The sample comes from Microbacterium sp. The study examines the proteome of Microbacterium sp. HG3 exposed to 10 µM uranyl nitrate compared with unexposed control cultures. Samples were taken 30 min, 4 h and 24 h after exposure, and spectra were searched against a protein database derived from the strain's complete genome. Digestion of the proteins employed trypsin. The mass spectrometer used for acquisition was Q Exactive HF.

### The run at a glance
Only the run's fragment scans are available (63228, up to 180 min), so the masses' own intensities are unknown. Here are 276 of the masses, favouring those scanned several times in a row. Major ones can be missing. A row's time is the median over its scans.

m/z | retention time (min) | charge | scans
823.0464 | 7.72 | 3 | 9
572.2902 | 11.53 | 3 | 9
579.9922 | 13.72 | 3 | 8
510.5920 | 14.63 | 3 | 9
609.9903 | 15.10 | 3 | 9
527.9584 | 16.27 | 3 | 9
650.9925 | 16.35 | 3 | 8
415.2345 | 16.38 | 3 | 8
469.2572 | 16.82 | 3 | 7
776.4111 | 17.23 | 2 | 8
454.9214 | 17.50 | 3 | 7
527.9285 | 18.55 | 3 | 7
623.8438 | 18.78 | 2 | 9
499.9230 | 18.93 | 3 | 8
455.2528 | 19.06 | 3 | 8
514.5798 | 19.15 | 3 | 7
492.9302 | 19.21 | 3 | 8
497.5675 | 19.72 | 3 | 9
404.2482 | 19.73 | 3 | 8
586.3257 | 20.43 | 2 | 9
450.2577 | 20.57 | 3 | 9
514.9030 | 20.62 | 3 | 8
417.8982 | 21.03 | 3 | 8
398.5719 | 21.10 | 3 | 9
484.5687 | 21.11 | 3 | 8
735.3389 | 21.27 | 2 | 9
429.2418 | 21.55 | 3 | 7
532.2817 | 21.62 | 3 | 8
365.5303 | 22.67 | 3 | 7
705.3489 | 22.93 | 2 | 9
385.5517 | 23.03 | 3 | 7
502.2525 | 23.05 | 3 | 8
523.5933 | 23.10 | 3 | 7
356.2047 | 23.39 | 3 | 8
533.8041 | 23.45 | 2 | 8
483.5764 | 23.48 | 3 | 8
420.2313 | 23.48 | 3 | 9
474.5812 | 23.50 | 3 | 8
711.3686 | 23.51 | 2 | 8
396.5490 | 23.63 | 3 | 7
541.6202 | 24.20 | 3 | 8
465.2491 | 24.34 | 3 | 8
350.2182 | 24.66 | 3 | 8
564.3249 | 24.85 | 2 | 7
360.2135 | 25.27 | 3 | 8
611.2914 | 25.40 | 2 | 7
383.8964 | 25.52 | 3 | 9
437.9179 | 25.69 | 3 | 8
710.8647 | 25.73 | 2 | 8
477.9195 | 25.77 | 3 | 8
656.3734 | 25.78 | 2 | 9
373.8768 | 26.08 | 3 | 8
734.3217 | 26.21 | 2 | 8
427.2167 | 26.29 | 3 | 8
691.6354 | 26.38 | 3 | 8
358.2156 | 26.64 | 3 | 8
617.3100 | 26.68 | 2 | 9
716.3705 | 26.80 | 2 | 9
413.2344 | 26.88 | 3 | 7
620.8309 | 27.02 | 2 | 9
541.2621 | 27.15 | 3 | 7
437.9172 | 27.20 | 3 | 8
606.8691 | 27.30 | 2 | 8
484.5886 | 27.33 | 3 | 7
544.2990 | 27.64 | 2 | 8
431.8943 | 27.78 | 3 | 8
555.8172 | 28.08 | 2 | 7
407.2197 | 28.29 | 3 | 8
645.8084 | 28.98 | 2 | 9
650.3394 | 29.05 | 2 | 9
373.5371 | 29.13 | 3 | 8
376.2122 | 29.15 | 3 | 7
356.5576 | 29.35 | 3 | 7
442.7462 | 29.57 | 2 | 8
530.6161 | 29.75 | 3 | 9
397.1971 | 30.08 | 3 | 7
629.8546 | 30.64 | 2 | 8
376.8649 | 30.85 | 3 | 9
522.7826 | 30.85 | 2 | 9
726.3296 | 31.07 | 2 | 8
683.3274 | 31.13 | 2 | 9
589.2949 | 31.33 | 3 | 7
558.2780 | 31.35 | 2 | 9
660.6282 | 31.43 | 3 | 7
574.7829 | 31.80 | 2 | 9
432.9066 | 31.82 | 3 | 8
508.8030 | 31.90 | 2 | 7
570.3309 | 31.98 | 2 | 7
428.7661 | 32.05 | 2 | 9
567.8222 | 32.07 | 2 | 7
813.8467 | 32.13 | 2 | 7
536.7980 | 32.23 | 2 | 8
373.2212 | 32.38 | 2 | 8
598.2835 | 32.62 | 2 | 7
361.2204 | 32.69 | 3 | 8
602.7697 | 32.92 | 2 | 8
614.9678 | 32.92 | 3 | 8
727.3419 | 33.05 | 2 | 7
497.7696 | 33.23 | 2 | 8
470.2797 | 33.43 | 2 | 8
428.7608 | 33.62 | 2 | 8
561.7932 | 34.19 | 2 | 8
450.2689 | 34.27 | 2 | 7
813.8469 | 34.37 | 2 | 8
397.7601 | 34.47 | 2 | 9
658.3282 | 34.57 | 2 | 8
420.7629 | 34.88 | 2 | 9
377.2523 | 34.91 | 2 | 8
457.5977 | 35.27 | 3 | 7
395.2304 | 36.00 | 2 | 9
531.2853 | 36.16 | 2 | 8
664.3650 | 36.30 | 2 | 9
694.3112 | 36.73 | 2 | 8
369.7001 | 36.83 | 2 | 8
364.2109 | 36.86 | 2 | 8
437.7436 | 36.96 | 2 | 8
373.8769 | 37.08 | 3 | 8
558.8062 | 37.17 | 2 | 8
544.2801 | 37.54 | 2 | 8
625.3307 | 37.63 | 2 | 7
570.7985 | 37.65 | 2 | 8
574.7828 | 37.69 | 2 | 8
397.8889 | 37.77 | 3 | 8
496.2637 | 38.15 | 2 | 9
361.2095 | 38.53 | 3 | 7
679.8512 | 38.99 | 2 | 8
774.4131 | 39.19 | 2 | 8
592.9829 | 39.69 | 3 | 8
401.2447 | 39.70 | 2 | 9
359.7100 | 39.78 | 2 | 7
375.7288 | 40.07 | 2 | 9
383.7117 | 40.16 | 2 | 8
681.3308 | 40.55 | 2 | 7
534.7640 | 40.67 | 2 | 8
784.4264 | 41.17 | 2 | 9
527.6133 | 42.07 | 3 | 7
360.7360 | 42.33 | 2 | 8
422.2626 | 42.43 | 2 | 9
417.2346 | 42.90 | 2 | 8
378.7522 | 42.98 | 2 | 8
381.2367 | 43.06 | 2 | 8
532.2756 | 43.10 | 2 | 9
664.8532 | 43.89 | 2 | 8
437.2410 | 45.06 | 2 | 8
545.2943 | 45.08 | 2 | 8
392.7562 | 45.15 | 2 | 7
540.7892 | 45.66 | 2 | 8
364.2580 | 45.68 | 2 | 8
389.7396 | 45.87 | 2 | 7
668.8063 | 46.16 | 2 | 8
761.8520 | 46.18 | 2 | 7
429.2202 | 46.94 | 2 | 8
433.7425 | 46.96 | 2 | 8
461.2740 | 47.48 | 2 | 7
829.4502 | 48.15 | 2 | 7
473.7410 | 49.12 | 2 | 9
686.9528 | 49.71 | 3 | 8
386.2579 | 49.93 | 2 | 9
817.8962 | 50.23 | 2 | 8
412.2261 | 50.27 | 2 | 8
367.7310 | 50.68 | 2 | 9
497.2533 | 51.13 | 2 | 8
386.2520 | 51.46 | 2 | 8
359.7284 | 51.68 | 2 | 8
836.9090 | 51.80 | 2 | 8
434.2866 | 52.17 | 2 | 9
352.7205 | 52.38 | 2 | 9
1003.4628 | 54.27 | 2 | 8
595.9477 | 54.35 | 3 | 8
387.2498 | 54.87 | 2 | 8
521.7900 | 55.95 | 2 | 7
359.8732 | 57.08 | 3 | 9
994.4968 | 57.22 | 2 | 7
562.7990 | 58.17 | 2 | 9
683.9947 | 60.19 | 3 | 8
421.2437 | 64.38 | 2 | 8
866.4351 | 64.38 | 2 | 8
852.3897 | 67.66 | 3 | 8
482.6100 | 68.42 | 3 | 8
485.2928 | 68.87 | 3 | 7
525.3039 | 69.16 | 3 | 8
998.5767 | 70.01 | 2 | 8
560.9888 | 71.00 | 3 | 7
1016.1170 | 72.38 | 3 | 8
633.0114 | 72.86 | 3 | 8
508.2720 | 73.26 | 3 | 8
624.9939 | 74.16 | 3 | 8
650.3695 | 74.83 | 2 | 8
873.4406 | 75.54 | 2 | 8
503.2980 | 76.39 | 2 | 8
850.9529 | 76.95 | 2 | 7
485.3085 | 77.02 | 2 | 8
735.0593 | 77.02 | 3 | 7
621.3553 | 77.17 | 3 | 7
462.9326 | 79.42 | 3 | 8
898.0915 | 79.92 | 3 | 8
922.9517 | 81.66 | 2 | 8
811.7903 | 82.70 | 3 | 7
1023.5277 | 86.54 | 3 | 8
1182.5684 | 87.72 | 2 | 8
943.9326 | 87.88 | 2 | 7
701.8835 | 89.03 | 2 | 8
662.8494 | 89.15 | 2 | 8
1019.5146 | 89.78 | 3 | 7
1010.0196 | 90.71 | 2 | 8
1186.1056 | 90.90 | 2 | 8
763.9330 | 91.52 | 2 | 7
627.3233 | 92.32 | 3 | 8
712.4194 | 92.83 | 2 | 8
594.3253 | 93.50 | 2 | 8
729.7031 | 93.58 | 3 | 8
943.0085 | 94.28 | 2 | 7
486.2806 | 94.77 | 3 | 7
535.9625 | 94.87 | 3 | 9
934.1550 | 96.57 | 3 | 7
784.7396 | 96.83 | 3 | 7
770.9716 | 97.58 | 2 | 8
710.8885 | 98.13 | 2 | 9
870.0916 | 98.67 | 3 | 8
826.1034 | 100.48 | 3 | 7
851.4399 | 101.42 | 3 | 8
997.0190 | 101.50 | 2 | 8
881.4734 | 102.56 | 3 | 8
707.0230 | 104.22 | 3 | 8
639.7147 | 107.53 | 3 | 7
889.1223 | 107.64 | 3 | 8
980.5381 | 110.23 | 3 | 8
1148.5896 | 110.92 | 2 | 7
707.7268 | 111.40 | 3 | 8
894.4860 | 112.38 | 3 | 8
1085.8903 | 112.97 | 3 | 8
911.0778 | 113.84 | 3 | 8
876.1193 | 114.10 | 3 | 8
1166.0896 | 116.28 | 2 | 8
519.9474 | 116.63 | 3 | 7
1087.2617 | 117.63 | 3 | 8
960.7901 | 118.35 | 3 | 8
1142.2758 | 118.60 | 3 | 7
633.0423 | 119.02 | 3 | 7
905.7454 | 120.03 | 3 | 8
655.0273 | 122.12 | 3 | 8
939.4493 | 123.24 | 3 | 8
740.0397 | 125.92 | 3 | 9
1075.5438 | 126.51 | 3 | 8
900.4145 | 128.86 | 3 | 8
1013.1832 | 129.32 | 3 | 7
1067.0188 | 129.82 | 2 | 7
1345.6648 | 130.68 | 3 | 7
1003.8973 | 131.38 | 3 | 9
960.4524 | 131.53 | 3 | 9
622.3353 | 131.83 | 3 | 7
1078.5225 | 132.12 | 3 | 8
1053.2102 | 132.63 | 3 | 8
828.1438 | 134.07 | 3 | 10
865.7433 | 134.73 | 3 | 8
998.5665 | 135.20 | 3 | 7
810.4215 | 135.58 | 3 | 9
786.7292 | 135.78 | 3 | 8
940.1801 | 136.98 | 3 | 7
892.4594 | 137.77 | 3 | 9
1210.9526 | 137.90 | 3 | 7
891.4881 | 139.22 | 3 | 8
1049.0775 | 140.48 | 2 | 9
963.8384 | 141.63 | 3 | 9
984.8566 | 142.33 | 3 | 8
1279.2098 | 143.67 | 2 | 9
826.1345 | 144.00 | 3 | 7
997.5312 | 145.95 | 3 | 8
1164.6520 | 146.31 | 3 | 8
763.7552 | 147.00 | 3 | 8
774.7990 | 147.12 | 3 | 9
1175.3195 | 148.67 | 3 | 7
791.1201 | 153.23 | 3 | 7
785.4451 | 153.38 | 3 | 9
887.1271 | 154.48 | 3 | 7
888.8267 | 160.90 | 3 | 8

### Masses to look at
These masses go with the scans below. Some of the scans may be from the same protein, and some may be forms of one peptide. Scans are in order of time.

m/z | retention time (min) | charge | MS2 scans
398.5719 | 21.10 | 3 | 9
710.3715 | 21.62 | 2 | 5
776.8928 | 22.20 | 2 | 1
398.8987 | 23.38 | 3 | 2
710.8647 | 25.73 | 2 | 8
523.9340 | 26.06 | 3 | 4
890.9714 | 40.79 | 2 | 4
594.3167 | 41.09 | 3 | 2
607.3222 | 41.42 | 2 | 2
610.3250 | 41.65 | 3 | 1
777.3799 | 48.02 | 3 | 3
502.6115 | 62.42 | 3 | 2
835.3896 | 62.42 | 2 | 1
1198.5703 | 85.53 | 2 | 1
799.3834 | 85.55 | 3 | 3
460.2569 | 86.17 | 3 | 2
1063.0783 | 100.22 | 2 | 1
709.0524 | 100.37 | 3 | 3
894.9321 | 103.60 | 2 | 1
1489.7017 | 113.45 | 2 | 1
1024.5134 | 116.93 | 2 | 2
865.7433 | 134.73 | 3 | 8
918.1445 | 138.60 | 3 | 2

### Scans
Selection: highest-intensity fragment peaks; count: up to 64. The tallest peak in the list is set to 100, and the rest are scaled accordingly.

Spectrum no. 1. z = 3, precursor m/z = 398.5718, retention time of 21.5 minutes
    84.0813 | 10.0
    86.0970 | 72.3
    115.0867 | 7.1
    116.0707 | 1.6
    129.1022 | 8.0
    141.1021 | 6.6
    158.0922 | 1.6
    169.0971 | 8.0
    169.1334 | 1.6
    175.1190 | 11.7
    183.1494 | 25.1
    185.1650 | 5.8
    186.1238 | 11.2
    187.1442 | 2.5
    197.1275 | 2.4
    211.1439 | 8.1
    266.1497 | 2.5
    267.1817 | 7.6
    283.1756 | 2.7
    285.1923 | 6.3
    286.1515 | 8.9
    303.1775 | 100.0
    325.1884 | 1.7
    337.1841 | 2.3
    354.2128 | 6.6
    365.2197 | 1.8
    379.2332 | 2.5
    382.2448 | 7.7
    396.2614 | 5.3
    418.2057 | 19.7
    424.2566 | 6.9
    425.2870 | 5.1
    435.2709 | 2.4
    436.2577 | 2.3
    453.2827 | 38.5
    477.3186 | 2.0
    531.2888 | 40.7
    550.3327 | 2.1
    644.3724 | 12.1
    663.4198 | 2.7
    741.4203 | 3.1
Peak identities: 175.1190 [y1+], 303.1775 [y2+], 418.2057 [y3+], 531.2888 [y4+], 266.1497 [y4++], 644.3724 [y5+], 741.4203 [y6+], 186.1238 [b2+], 285.1923 [b3+], 382.2448 [b4+], 453.2827 [b5+], 550.3327 [b6+], 663.4198 [b7+], 158.0922 [y1-NH3+], 286.1515 [y2-NH3+], 169.0971 [b2-NH3+], 267.1817 [b3-H2O+], 365.2197 [b4-NH3+], 435.2709 [b5-H2O+], 436.2577 [b5-NH3+], 425.2870 [a5+], 169.1334 [VP-CO internal], 183.1494 [PI-CO internal], 197.1275 [VP internal], 211.1439 [PI internal], 379.2332 [PAPI internal], 396.2614 [KVPA internal], 84.0813 [immonium K-NH3], 86.0970 [immonium L/I]
Ranking:
1. GKVPAPIIDQR (confidence 0.99)

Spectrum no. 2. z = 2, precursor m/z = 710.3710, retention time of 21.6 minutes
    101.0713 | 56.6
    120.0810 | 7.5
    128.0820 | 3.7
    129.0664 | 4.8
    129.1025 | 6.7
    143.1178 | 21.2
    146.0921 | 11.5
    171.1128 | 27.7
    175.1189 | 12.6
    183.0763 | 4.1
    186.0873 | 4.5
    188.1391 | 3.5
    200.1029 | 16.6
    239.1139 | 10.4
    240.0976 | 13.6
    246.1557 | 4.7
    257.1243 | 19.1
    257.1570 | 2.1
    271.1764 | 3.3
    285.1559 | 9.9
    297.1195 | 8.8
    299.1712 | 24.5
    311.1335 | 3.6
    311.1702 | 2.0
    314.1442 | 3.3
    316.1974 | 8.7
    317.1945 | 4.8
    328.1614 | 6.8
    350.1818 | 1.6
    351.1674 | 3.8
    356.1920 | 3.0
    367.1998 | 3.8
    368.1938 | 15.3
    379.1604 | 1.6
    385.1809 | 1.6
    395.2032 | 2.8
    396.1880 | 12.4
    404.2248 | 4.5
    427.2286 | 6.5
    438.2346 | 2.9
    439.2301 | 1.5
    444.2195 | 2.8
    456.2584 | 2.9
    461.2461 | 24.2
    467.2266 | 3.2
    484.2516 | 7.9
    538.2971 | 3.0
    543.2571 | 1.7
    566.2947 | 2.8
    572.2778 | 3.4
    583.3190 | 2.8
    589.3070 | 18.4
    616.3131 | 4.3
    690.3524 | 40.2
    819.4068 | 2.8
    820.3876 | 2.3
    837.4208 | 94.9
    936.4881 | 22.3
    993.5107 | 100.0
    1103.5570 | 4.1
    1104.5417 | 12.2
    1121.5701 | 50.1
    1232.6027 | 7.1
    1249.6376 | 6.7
Peak identities: 175.1189 [y1+], 246.1557 [y2+], 317.1945 [y3+], 404.2248 [y4+], 461.2461 [y5+], 589.3070 [y6+], 690.3524 [y7+], 837.4208 [y8+], 936.4881 [y9+], 993.5107 [y10+], 1121.5701 [y11+], 1249.6376 [y12+], 171.1128 [b2+], 299.1712 [b3+], 427.2286 [b4+], 484.2516 [b5+], 583.3190 [b6+], 1103.5570 [b11+], 444.2195 [y5-NH3+], 572.2778 [y6-NH3+], 819.4068 [y8-H2O+], 820.3876 [y8-NH3+], 1104.5417 [y11-NH3+], 1232.6027 [y12-NH3+], 616.3131 [y12-H2O++], 467.2266 [b5-NH3+], 566.2947 [b6-NH3+], 143.1178 [a2+], 271.1764 [a3+], 456.2584 [a5+], 186.0873 [QG internal], 200.1029 [AQ internal], 257.1243 [QQ internal], 285.1559 [QGV internal], 314.1442 [QQG internal], 328.1614 [AQQ internal], 385.1809 [AQQG internal], 101.0713 [immonium Q], 120.0810 [immonium F]
Ranking:
1. VAQQGVFTQGSAAR (confidence 0.99)

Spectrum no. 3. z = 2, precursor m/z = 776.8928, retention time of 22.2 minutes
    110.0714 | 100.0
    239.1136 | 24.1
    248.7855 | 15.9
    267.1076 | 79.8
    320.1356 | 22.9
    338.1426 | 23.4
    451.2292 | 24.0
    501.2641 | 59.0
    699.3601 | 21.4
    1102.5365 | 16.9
Peak identities: 501.2641 [y5+], 699.3601 [y7+], 1102.5365 [y10+], 267.1076 [b2+], 338.1426 [b3+], 451.2292 [b4+], 320.1356 [b3-H2O+], 239.1136 [a2+], 110.0714 [immonium H]
Ranking:
1. HEAIFQQPTPGAEK (confidence 0.90)

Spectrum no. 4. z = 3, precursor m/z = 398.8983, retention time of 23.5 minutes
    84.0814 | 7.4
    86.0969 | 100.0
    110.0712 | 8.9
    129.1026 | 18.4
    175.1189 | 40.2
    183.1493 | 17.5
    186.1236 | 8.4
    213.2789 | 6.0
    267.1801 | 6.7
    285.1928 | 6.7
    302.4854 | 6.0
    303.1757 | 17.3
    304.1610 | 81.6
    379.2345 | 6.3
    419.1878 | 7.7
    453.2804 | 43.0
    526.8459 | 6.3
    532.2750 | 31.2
Against scan 1, the neutral mass is about 0.98 Da heavier. Shared peaks include that scan's b2+, b3+, b5+ and y1+. Shifted by that mass: scan 1's y2+ to 304.1610, y3+ to 419.1878, y4+ to 532.2750.
Peak identities: 175.1189 [y1+], 304.1610 [y2+], 419.1878 [y3+], 532.2750 [y4+], 186.1236 [b2+], 285.1928 [b3+], 453.2804 [b5+], 267.1801 [b3-H2O+], 379.2345 [PAPI internal], 84.0814 [immonium K-NH3], 86.0969 [immonium L/I]
Ranking:
1. GKVPAPIIDQ(+0.98)R (confidence 0.98)

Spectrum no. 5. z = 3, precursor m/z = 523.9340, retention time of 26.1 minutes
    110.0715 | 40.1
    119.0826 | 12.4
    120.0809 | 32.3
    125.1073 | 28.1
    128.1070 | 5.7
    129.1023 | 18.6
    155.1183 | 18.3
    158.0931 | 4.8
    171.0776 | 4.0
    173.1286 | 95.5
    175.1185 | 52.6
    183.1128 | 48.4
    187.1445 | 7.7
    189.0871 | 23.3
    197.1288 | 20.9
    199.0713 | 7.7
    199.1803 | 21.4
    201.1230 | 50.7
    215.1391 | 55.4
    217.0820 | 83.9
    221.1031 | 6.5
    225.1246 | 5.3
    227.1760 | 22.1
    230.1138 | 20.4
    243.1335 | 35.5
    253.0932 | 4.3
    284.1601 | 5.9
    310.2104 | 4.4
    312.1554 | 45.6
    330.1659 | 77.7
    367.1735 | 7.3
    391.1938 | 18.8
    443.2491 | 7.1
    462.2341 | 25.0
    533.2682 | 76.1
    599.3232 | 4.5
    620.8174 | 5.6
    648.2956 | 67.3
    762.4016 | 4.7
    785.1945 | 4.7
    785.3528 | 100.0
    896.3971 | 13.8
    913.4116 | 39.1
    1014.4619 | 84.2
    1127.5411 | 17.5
Peak identities: 175.1185 [y1+], 391.1938 [y3+], 462.2341 [y4+], 533.2682 [y5+], 648.2956 [y6+], 785.3528 [y7+], 913.4116 [y8+], 1014.4619 [y9+], 1127.5411 [y10+], 620.8174 [y11++], 201.1230 [b2+], 330.1659 [b3+], 443.2491 [b4+], 158.0931 [y1-NH3+], 183.1128 [b2-H2O+], 312.1554 [b3-H2O+], 173.1286 [a2+], 187.1445 [LT-CO internal], 189.0871 [SE-CO internal], 197.1288 [LT-H2O internal], 199.0713 [SE-H2O internal], 199.1803 [LL-CO internal], 215.1391 [LT internal], 217.0820 [SE internal], 225.1246 [EL-H2O internal], 227.1760 [LL internal], 230.1138 [TQ internal], 243.1335 [EL internal], 253.0932 [HD internal], 367.1735 [TQH internal], 110.0715 [immonium H]
Ranking:
1. LSELLTQHDAASER (confidence 0.99)

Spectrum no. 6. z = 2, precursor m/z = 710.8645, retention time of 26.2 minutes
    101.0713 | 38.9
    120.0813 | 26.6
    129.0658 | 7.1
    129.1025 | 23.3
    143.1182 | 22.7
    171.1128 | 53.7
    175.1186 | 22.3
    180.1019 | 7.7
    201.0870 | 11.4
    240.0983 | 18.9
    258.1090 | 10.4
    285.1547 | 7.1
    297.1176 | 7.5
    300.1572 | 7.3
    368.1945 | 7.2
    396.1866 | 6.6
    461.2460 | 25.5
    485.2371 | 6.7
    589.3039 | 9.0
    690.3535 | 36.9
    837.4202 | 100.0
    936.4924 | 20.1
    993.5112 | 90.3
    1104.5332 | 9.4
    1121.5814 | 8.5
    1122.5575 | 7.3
Against scan 2, this peptide measures about 0.99 Da heavier. Shared peaks include that scan's y1+, y5+, y6+, y7+, y8+, y9+, y10+ and y11+. Shifted by that mass: that scan's b3+ to 300.1572, b5+ to 485.2371, b11+ to 1104.5332.
Peak identities: 175.1186 [y1+], 461.2460 [y5+], 589.3039 [y6+], 690.3535 [y7+], 837.4202 [y8+], 936.4924 [y9+], 993.5112 [y10+], 1121.5814 [y11+], 171.1128 [b2+], 300.1572 [b3+], 485.2371 [b5+], 1104.5332 [b11+], 143.1182 [a2+], 201.0870 [AQ(+0.98) internal], 258.1090 [Q(+0.98)Q internal], 285.1547 [QGV internal], 101.0713 [immonium Q], 120.0813 [immonium F]
Ranking:
1. VAQ(+0.98)QGVFTQGSAAR (confidence 0.90)
2. VAQQ(+0.98)GVFTQGSAAR (confidence 0.05)

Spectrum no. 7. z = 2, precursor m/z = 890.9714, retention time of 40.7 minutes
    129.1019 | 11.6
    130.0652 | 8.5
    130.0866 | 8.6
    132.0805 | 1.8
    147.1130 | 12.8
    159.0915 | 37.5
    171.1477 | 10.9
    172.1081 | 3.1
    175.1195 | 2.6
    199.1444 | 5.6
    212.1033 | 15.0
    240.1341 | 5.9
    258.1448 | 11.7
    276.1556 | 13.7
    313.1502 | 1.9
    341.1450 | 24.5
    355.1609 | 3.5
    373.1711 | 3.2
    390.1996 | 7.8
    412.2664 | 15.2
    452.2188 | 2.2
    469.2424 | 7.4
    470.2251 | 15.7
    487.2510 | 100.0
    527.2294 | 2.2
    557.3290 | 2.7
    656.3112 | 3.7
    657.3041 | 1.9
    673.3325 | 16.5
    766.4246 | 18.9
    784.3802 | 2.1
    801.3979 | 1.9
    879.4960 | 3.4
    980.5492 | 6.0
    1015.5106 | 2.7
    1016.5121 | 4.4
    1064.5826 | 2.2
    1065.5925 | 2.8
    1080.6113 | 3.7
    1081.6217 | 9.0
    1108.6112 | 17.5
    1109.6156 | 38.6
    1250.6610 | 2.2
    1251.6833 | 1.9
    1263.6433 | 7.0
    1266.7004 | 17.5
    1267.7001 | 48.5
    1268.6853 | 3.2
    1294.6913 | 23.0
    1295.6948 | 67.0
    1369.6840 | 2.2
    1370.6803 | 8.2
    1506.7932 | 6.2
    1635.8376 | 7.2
Peak identities: 147.1130 [y1+], 276.1556 [y2+], 390.1996 [y3+], 487.2510 [y4+], 673.3325 [y5+], 801.3979 [y6+], 1015.5106 [y8+], 1369.6840 [y12+], 199.1444 [b2+], 412.2664 [b4+], 766.4246 [b8+], 879.4960 [b9+], 980.5492 [b10+], 1108.6112 [b11+], 1294.6913 [b12+], 129.1019 [y1-H2O+], 130.0866 [y1-NH3+], 258.1448 [y2-H2O+], 373.1711 [y3-NH3+], 469.2424 [y4-H2O+], 470.2251 [y4-NH3+], 656.3112 [y5-NH3+], 171.1477 [a2+], 1080.6113 [a11+], 1266.7004 [a12+], 212.1033 [PN internal], 240.1341 [PAA internal], 341.1450 [PNE internal], 355.1609 [PAAD internal], 527.2294 [WPNE internal], 159.0915 [immonium W]
Ranking:
1. VVGRPAADITQWPNEK (confidence 0.99)

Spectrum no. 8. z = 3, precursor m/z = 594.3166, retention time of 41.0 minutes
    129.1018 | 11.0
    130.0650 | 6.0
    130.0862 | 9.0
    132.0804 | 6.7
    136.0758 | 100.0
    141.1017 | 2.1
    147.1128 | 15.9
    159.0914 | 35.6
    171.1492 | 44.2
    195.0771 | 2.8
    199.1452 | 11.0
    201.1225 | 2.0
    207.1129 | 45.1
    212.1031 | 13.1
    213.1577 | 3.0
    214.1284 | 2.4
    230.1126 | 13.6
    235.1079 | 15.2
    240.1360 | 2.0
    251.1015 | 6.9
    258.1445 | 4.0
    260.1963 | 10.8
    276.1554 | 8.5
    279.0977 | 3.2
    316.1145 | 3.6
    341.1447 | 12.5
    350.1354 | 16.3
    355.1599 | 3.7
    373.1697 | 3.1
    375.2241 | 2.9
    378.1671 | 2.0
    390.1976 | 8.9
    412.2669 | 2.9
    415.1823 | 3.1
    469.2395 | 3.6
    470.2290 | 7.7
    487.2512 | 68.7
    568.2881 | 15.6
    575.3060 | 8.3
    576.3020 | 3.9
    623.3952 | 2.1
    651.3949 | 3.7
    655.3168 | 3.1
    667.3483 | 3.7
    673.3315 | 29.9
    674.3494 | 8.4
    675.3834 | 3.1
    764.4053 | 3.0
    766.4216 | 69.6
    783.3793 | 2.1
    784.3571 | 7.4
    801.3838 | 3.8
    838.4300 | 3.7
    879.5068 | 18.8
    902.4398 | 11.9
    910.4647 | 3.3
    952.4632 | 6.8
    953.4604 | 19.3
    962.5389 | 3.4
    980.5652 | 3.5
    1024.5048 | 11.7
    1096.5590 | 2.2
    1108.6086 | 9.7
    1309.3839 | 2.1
The same neutral mass as scan 7, in a different charge state and at about the same time. Shared peaks include that scan's b9+, b11+, y1+, y2+, y3+, y4+, y5+ and y6+.
Peak identities: 147.1128 [y1+], 276.1554 [y2+], 390.1976 [y3+], 487.2512 [y4+], 673.3315 [y5+], 801.3838 [y6+], 902.4398 [y7+], 199.1452 [b2+], 412.2669 [b4+], 651.3949 [b7+], 766.4216 [b8+], 879.5068 [b9+], 1108.6086 [b11+], 129.1018 [y1-H2O+], 130.0862 [y1-NH3+], 258.1445 [y2-H2O+], 373.1697 [y3-NH3+], 469.2395 [y4-H2O+], 470.2290 [y4-NH3+], 655.3168 [y5-H2O+], 783.3793 [y6-H2O+], 784.3571 [y6-NH3+], 962.5389 [b10-H2O+], 171.1492 [a2+], 623.3952 [a7+], 212.1031 [PN internal], 214.1284 [GR internal], 230.1126 [TQ internal], 240.1360 [PAA internal], 341.1447 [PNE internal], 355.1599 [PAAD internal], 159.0914 [immonium W]
Ranking:
1. VVGRPAADITQWPNEK (confidence 0.99)
Further peaks fit a co-eluting peptide: YADYVAEDIK (2+, m/z 593.79): 235.1079 [b2+], 260.1963 [y2+], 350.1354 [b3+], 375.2241 [y3+], 575.3060 [y5+], 952.4632 [y8+]

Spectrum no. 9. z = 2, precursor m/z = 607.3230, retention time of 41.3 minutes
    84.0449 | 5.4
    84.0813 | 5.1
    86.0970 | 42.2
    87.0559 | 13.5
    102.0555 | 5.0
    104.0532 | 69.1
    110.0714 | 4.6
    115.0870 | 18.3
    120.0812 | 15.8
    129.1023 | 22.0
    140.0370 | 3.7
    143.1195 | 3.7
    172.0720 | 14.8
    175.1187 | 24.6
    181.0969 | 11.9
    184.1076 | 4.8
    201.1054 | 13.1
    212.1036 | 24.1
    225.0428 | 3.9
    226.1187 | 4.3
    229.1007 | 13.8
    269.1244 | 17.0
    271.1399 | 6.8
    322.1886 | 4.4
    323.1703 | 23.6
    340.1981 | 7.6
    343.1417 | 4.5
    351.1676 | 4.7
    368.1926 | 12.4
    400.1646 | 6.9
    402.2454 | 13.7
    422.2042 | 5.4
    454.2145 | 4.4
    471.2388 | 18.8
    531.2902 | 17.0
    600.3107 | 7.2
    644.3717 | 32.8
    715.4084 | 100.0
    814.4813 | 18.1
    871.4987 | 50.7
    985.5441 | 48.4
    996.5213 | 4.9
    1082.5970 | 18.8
Peak identities: 175.1187 [y1+], 402.2454 [y3+], 531.2902 [y4+], 644.3717 [y5+], 715.4084 [y6+], 814.4813 [y7+], 871.4987 [y8+], 985.5441 [y9+], 1082.5970 [y10+], 229.1007 [b2+], 343.1417 [b3+], 400.1646 [b4+], 201.1054 [a2+], 172.0720 [NG internal], 184.1076 [PN-CO internal], 212.1036 [PN internal], 269.1244 [PNG internal], 271.1399 [NGV internal], 368.1926 [PNGV internal], 84.0449 [immonium E-H2O], 86.0970 [immonium L/I], 87.0559 [immonium N], 102.0555 [immonium E], 104.0532 [immonium M]
Ranking:
1. MPNGVALEQVR (confidence 0.99)

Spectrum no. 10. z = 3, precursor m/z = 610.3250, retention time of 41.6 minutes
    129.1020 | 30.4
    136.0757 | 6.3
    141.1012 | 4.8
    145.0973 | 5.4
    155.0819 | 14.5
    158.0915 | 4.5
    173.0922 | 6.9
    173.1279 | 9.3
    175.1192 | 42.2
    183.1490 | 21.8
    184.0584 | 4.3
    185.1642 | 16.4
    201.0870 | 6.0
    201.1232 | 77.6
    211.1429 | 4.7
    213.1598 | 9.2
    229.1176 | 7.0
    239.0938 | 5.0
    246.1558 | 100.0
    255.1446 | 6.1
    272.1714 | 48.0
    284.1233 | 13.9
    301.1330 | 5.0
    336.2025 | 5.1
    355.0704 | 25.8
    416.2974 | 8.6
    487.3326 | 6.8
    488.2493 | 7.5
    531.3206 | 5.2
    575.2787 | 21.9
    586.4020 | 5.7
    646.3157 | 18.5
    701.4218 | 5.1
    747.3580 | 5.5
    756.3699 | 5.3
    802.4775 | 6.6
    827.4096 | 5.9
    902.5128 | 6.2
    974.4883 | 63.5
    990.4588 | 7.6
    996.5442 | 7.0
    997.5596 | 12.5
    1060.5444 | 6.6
Peak identities: 416.2974 [y3+], 487.3326 [y4+], 586.4020 [y5+], 701.4218 [y6+], 802.4775 [y7+], 336.2025 [b3+], 756.3699 [b6+], 827.4096 [b7+], 129.1020 [y1-H2O+], 136.0757 [immonium Y]
Ranking:
1. VVHYWAAEATDVAIRK (confidence 0.90)

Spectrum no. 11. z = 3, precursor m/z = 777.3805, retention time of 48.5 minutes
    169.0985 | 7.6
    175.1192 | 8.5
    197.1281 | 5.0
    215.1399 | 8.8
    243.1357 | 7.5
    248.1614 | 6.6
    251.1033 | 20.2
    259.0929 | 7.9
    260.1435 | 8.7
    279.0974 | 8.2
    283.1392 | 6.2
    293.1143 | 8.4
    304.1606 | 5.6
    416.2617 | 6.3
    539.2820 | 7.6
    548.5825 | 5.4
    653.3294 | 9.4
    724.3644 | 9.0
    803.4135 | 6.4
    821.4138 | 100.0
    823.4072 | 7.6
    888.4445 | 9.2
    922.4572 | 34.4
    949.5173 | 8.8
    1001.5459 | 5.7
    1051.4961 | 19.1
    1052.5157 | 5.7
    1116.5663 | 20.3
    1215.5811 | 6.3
Peak identities: none made
Ranking: unidentified

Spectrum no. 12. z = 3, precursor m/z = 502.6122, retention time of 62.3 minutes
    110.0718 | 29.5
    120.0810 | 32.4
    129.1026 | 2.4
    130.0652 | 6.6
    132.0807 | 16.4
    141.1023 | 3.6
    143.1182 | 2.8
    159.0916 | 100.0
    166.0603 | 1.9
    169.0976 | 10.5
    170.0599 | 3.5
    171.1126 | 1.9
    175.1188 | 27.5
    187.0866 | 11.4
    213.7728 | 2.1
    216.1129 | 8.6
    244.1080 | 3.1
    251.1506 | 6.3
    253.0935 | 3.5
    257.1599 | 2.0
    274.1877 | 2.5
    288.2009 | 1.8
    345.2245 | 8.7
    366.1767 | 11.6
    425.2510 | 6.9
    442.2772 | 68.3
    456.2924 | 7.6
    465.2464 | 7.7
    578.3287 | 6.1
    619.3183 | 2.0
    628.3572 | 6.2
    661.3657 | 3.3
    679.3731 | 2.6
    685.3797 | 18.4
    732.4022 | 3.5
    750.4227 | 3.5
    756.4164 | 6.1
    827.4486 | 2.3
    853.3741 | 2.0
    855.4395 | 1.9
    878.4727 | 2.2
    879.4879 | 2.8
Peak identities: 175.1188 [y1+], 274.1877 [y2+], 345.2245 [y3+], 442.2772 [y4+], 628.3572 [y5+], 685.3797 [y6+], 756.4164 [y7+], 827.4486 [y8+], 251.1506 [b2+], 366.1767 [b3+], 465.2464 [b4+], 578.3287 [b5+], 679.3731 [b6+], 878.4727 [b9+], 257.1599 [y2-NH3+], 425.2510 [y4-NH3+], 661.3657 [b6-H2O+], 732.4022 [b7-H2O+], 141.1023 [PA-CO internal], 143.1182 [AV-CO internal], 169.0976 [PA internal], 171.1126 [AV internal], 216.1129 [GW-CO internal], 244.1080 [GW internal], 253.0935 [HD internal], 110.0718 [immonium H], 159.0916 [immonium W]
Ranking:
1. LHDVLTAAGWPAVR (confidence 0.99)

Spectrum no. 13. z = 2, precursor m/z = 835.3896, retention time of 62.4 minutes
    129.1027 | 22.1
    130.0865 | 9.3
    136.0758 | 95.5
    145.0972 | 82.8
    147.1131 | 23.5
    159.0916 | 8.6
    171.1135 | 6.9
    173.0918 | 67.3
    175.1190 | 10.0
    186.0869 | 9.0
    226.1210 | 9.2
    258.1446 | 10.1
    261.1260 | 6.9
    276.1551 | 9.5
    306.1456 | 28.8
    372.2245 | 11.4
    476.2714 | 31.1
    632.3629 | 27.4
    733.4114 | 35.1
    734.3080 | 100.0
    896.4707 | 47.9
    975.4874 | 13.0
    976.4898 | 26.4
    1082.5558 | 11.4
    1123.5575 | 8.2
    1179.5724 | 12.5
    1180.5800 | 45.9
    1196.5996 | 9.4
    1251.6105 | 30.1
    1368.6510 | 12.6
Peak identities: 147.1131 [y1+], 276.1551 [y2+], 476.2714 [y4+], 632.3629 [y6+], 733.4114 [y7+], 896.4707 [y8+], 1082.5558 [y9+], 1196.5996 [y10+], 1368.6510 [y12+], 173.0918 [b2+], 129.1027 [y1-H2O+], 130.0865 [y1-NH3+], 258.1446 [y2-H2O+], 1179.5724 [y10-NH3+], 145.0972 [a2+], 136.0758 [immonium Y], 159.0916 [immonium W]
Ranking:
1. TAEGDNWYTGVSLEK (confidence 0.99)

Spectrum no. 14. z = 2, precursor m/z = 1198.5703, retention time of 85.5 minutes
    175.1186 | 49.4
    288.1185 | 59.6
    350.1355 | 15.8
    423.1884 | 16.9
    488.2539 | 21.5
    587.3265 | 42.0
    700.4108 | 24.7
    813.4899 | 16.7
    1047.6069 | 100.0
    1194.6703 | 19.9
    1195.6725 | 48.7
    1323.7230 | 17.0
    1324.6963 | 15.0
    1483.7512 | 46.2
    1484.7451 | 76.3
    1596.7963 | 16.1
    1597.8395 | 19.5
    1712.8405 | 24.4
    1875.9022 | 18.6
Peak identities: 175.1186 [y1+], 488.2539 [y4+], 587.3265 [y5+], 700.4108 [y6+], 813.4899 [y7+], 1047.6069 [y9+], 1194.6703 [y10+], 1323.7230 [y11+], 1483.7512 [y12+], 288.1185 [b3+], 350.1355 [ADY internal], 1484.7451 [y12+ 13C]
Ranking:
1. TADYAYDIC(+57.02)EFPHLIVNQAR (confidence 0.99)

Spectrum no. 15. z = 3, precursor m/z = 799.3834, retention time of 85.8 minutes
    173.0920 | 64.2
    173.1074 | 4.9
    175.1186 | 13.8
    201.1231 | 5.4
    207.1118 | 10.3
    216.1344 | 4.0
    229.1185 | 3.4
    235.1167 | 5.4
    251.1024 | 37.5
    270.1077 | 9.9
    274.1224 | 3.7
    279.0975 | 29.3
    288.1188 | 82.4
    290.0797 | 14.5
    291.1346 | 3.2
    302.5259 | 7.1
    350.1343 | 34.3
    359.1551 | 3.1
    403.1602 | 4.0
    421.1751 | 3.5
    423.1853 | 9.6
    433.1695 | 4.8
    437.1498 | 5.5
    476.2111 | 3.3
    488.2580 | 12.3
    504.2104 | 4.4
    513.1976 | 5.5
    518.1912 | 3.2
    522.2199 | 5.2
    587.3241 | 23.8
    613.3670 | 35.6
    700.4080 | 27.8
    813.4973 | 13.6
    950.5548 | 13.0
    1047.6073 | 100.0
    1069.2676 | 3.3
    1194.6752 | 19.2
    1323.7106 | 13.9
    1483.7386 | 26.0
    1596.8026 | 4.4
Same neutral mass as scan 14, in a different charge state and at about the same time. Shared peaks include scan 14's y4+, y5+, y6+, y7+, y9+, y10+, y11+ and y12+.
Peak identities: 175.1186 [y1+], 488.2580 [y4+], 587.3241 [y5+], 700.4080 [y6+], 813.4973 [y7+], 950.5548 [y8+], 1047.6073 [y9+], 1194.6752 [y10+], 1323.7106 [y11+], 1483.7386 [y12+], 173.0920 [b2+], 288.1188 [b3+], 522.2199 [b5+], 270.1077 [b3-H2O+], 433.1695 [b4-H2O+], 504.2104 [b5-H2O+], 201.1231 [DI-CO internal], 229.1185 [DI internal], 235.1167 [PH internal], 251.1024 [DY-CO internal], 274.1224 [IC(+57.02) internal], 279.0975 [DY internal], 290.0797 [C(+57.02)E internal], 350.1343 [ADY internal], 437.1498 [C(+57.02)EF internal], 513.1976 [DYAY internal], 518.1912 [DIC(+57.02)E internal]
Ranking:
1. TADYAYDIC(+57.02)EFPHLIVNQAR (confidence 0.99)

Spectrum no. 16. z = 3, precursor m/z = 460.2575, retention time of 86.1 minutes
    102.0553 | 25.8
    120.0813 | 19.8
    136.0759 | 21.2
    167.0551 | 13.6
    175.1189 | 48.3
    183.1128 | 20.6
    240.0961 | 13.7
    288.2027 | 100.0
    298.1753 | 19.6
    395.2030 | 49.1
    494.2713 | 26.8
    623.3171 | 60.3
Peak identities: 175.1189 [y1+], 395.2030 [y3+], 494.2713 [y4+], 623.3171 [y5+], 298.1753 [b3-H2O+], 102.0553 [immonium E], 136.0759 [immonium Y]
Ranking:
1. TTILEVVEVGYR (confidence 0.90)

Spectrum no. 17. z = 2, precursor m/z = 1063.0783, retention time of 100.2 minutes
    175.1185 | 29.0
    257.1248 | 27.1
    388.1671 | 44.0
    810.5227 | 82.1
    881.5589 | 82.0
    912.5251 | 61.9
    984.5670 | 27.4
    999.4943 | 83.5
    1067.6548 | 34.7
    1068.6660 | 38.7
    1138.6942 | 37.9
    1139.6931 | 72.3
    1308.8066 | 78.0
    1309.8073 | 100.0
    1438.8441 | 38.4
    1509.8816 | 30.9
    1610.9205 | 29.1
Peak identities: 175.1185 [y1+], 810.5227 [y7+], 881.5589 [y8+], 1067.6548 [y10+], 1138.6942 [y11+], 1308.8066 [y13+], 388.1671 [b3+], 257.1248 [QQ internal], 1068.6660 [y10+ 13C], 1309.8073 [y13+ 13C]
Ranking:
1. QMQQTAEGLASVAPILQLAR (confidence 0.90)

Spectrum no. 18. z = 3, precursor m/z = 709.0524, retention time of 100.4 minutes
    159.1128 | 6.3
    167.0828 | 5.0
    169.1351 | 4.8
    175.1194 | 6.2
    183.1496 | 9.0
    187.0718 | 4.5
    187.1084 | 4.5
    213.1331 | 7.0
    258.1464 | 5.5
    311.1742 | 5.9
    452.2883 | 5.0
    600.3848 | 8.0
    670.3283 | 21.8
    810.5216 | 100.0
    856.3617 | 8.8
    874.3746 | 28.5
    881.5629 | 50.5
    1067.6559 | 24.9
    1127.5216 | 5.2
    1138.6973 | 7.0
The same neutral mass as scan 17, in a different charge state and at about the same time. The peaks in common include scan 17's y1+, y7+, y8+, y10+ and y11+.
Peak identities: 175.1194 [y1+], 600.3848 [y5+], 810.5216 [y7+], 881.5629 [y8+], 1067.6559 [y10+], 1138.6973 [y11+], 874.3746 [b8+], 856.3617 [b8-H2O+], 1127.5216 [b11-H2O+], 159.1128 [SV-CO internal], 187.0718 [EG internal], 187.1084 [SV internal], 258.1464 [ASV internal], 452.2883 [PILQ internal]
Ranking:
1. QMQQTAEGLASVAPILQLAR (confidence 0.90)

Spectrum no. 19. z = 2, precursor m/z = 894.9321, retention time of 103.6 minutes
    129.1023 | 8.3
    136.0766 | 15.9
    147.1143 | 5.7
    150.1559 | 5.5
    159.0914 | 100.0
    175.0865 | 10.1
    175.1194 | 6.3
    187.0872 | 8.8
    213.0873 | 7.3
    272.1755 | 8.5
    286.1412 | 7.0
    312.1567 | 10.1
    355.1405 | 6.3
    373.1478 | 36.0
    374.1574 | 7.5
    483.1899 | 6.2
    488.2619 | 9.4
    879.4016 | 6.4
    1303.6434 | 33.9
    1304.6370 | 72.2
Peak identities: 175.1194 [y1+], 879.4016 [y7+], 1303.6434 [y11+], 373.1478 [b3+], 355.1405 [b3-H2O+], 213.0873 [PD internal], 286.1412 [LGD internal], 312.1567 [PDV internal], 159.0914 [immonium W]
Ranking:
1. ADWIPDVLGDEFQQR (confidence 0.90)

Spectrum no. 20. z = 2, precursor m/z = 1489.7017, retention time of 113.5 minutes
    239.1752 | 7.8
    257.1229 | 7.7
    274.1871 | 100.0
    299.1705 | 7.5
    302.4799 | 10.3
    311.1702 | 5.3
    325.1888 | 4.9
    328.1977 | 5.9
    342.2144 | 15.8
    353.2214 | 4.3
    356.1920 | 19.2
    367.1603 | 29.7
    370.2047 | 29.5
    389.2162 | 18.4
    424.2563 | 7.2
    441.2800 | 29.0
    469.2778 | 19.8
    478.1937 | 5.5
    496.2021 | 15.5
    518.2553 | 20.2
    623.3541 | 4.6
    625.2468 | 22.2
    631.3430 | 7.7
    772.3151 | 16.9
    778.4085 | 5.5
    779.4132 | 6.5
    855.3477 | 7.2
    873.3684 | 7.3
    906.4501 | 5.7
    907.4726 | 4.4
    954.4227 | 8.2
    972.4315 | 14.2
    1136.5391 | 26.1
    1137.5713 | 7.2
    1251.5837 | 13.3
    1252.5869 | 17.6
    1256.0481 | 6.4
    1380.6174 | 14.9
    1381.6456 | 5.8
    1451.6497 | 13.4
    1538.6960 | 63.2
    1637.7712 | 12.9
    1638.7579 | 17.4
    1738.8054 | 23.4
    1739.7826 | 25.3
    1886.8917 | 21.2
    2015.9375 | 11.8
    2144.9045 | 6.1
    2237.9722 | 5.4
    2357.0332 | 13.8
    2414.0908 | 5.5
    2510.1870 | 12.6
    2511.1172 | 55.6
Peak identities: 274.1871 [y2+], 389.2162 [y3+], 518.2553 [y4+], 631.3430 [y5+], 778.4085 [y6+], 906.4501 [y7+], 1136.5391 [y9+], 1251.5837 [y10+], 1380.6174 [y11+], 1451.6497 [y12+], 1538.6960 [y13+], 1637.7712 [y14+], 1738.8054 [y15+], 299.1705 [b4+], 356.1920 [b5+], 469.2778 [b6+], 623.3541 [b8+], 328.1977 [a5+], 441.2800 [a6+], 325.1888 [GGLP internal], 367.1603 [PGPD internal], 496.2021 [PGPDE internal], 625.2468 [PGPDEE internal], 1252.5869 [y10+ 13C]
Ranking:
1. AVAGGLPGPDEEFTVSAEDTEQFIEDVR (confidence 0.99)

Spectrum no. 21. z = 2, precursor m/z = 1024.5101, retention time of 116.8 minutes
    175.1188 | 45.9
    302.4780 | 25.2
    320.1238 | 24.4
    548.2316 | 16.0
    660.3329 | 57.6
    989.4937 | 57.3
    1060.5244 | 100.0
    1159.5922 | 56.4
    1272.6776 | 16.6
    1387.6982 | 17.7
Peak identities: 175.1188 [y1+], 660.3329 [y6+], 989.4937 [y9+], 1060.5244 [y10+], 1159.5922 [y11+], 1272.6776 [y12+], 1387.6982 [y13+], 320.1238 [b3+], 548.2316 [b5+]
Ranking:
1. GDFVELDLVATIDGAEIDR (confidence 0.99)

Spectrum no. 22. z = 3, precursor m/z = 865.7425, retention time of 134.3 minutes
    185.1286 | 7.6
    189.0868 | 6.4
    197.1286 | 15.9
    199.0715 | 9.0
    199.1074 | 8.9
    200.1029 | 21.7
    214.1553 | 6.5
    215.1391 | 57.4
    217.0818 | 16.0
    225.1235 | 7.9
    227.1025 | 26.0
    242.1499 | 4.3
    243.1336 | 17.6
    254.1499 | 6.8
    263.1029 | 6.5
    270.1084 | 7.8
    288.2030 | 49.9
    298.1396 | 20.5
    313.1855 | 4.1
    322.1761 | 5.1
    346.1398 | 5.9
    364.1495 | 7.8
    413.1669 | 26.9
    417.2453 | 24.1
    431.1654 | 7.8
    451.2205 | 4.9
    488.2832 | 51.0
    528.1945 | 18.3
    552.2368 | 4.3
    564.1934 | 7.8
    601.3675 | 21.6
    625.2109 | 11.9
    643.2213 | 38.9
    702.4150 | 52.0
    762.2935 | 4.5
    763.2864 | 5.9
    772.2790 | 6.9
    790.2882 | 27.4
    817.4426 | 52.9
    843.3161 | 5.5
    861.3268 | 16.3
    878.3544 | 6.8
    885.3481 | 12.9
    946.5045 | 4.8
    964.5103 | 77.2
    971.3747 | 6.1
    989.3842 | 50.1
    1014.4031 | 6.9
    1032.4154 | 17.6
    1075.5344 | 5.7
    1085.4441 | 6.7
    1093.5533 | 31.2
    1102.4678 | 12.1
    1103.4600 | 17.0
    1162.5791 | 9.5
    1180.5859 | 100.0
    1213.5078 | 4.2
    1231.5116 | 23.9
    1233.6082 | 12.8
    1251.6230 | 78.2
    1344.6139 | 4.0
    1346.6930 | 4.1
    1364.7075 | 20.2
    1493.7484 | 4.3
Peak identities: 288.2030 [y2+], 417.2453 [y3+], 488.2832 [y4+], 601.3675 [y5+], 702.4150 [y6+], 817.4426 [y7+], 964.5103 [y8+], 1093.5533 [y9+], 1180.5859 [y10+], 1251.6230 [y11+], 1364.7075 [y12+], 243.1336 [b2+], 885.3481 [b8+], 1032.4154 [b9+], 1103.4600 [b10+], 1231.5116 [b11+], 946.5045 [y8-H2O+], 1075.5344 [y9-H2O+], 1162.5791 [y10-H2O+], 1346.6930 [y12-H2O+], 225.1235 [b2-H2O+], 322.1761 [b3-H2O+], 451.2205 [b4-H2O+], 1014.4031 [b9-H2O+], 1085.4441 [b10-H2O+], 1213.5078 [b11-H2O+], 215.1391 [a2+], 185.1286 [IA internal], 189.0868 [SE-CO internal], 199.0715 [SE-H2O internal], 199.1074 [PE-CO internal], 200.1029 [AQ internal], 214.1553 [QI-CO internal], 217.0818 [SE internal], 227.1025 [PE internal], 242.1499 [QI internal], 263.1029 [DF internal], 298.1396 [PEA internal], 313.1855 [AQI internal], 346.1398 [SEF-H2O internal], 364.1495 [SEF internal], 413.1669 [PEAD internal], 528.1945 [PEADD internal], 643.2213 [PEADDD internal]
Ranking:
1. ELPEADDDFAQIASEFDTIAELR (confidence 0.99)

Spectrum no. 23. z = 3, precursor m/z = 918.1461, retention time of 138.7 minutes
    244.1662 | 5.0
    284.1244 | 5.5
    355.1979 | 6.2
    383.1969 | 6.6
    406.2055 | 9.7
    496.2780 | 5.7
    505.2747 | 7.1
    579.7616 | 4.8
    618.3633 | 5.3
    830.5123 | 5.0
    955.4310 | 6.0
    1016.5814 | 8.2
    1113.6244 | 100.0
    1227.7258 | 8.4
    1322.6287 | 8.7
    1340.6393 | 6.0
Peak identities: 406.2055 [y4+], 505.2747 [y5+], 618.3633 [y6+], 830.5123 [y8+], 1016.5814 [y10+], 1113.6244 [y11+], 955.4310 [b10+], 1340.6393 [b14+], 1322.6287 [b14-H2O+], 284.1244 [PGE internal], 383.1969 [PGEV internal], 496.2780 [PGEVI internal]
Ranking:
1. APGDTVEDAVANLSWLPGEVILVGSSR (confidence 0.90)

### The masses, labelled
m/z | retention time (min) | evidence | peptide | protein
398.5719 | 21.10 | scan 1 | GKVPAPIIDQR | tig
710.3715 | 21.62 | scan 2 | VAQQGVFTQGSAAR | tig
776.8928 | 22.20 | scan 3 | HEAIFQQPTPGAEK | grpE
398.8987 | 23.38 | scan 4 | GKVPAPIIDQ(+0.98)R | tig
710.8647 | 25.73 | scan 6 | VAQ(+0.98)QGVFTQGSAAR (site uncertain) | tig
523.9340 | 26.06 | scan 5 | LSELLTQHDAASER | -
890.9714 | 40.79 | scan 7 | VVGRPAADITQWPNEK | tig
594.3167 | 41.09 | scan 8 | VVGRPAADITQWPNEK | tig
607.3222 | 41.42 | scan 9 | MPNGVALEQVR | Glutamate-5-semialdehyde dehydrogenase (A0ACD4BA54)
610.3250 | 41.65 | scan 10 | VVHYWAAEATDVAIRK | -
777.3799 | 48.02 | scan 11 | not assigned | -
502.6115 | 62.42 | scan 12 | LHDVLTAAGWPAVR | -
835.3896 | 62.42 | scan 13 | TAEGDNWYTGVSLEK | -
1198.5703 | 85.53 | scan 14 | TADYAYDIC(+57.02)EFPHLIVNQAR | -
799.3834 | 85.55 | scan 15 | TADYAYDIC(+57.02)EFPHLIVNQAR | -
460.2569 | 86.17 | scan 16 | TTILEVVEVGYR | grpE
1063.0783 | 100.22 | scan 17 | QMQQTAEGLASVAPILQLAR | -
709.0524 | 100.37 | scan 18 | QMQQTAEGLASVAPILQLAR | -
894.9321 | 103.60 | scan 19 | ADWIPDVLGDEFQQR | -
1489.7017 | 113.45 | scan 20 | AVAGGLPGPDEEFTVSAEDTEQFIEDVR | -
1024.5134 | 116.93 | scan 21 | GDFVELDLVATIDGAEIDR | tig
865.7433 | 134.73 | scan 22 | ELPEADDDFAQIASEFDTIAELR | tig
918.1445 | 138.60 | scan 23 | APGDTVEDAVANLSWLPGEVILVGSSR | -

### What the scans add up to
- Scans 1, 2, 4, 6, 7, 8, 21 and 22: 5 peptides of Trigger factor (tig, A0AAD3X5Z6, Microbacterium maritypicum). These scans cover residues 48-58, 88-103, 167-185, 244-266 and 273-286 of its 489 residues.
- Scans 3 and 16: 2 peptides of Protein GrpE (grpE, A0AAJ5VAQ6, Microbacterium maritypicum). These scans cover residues 174-199 of its 217 residues.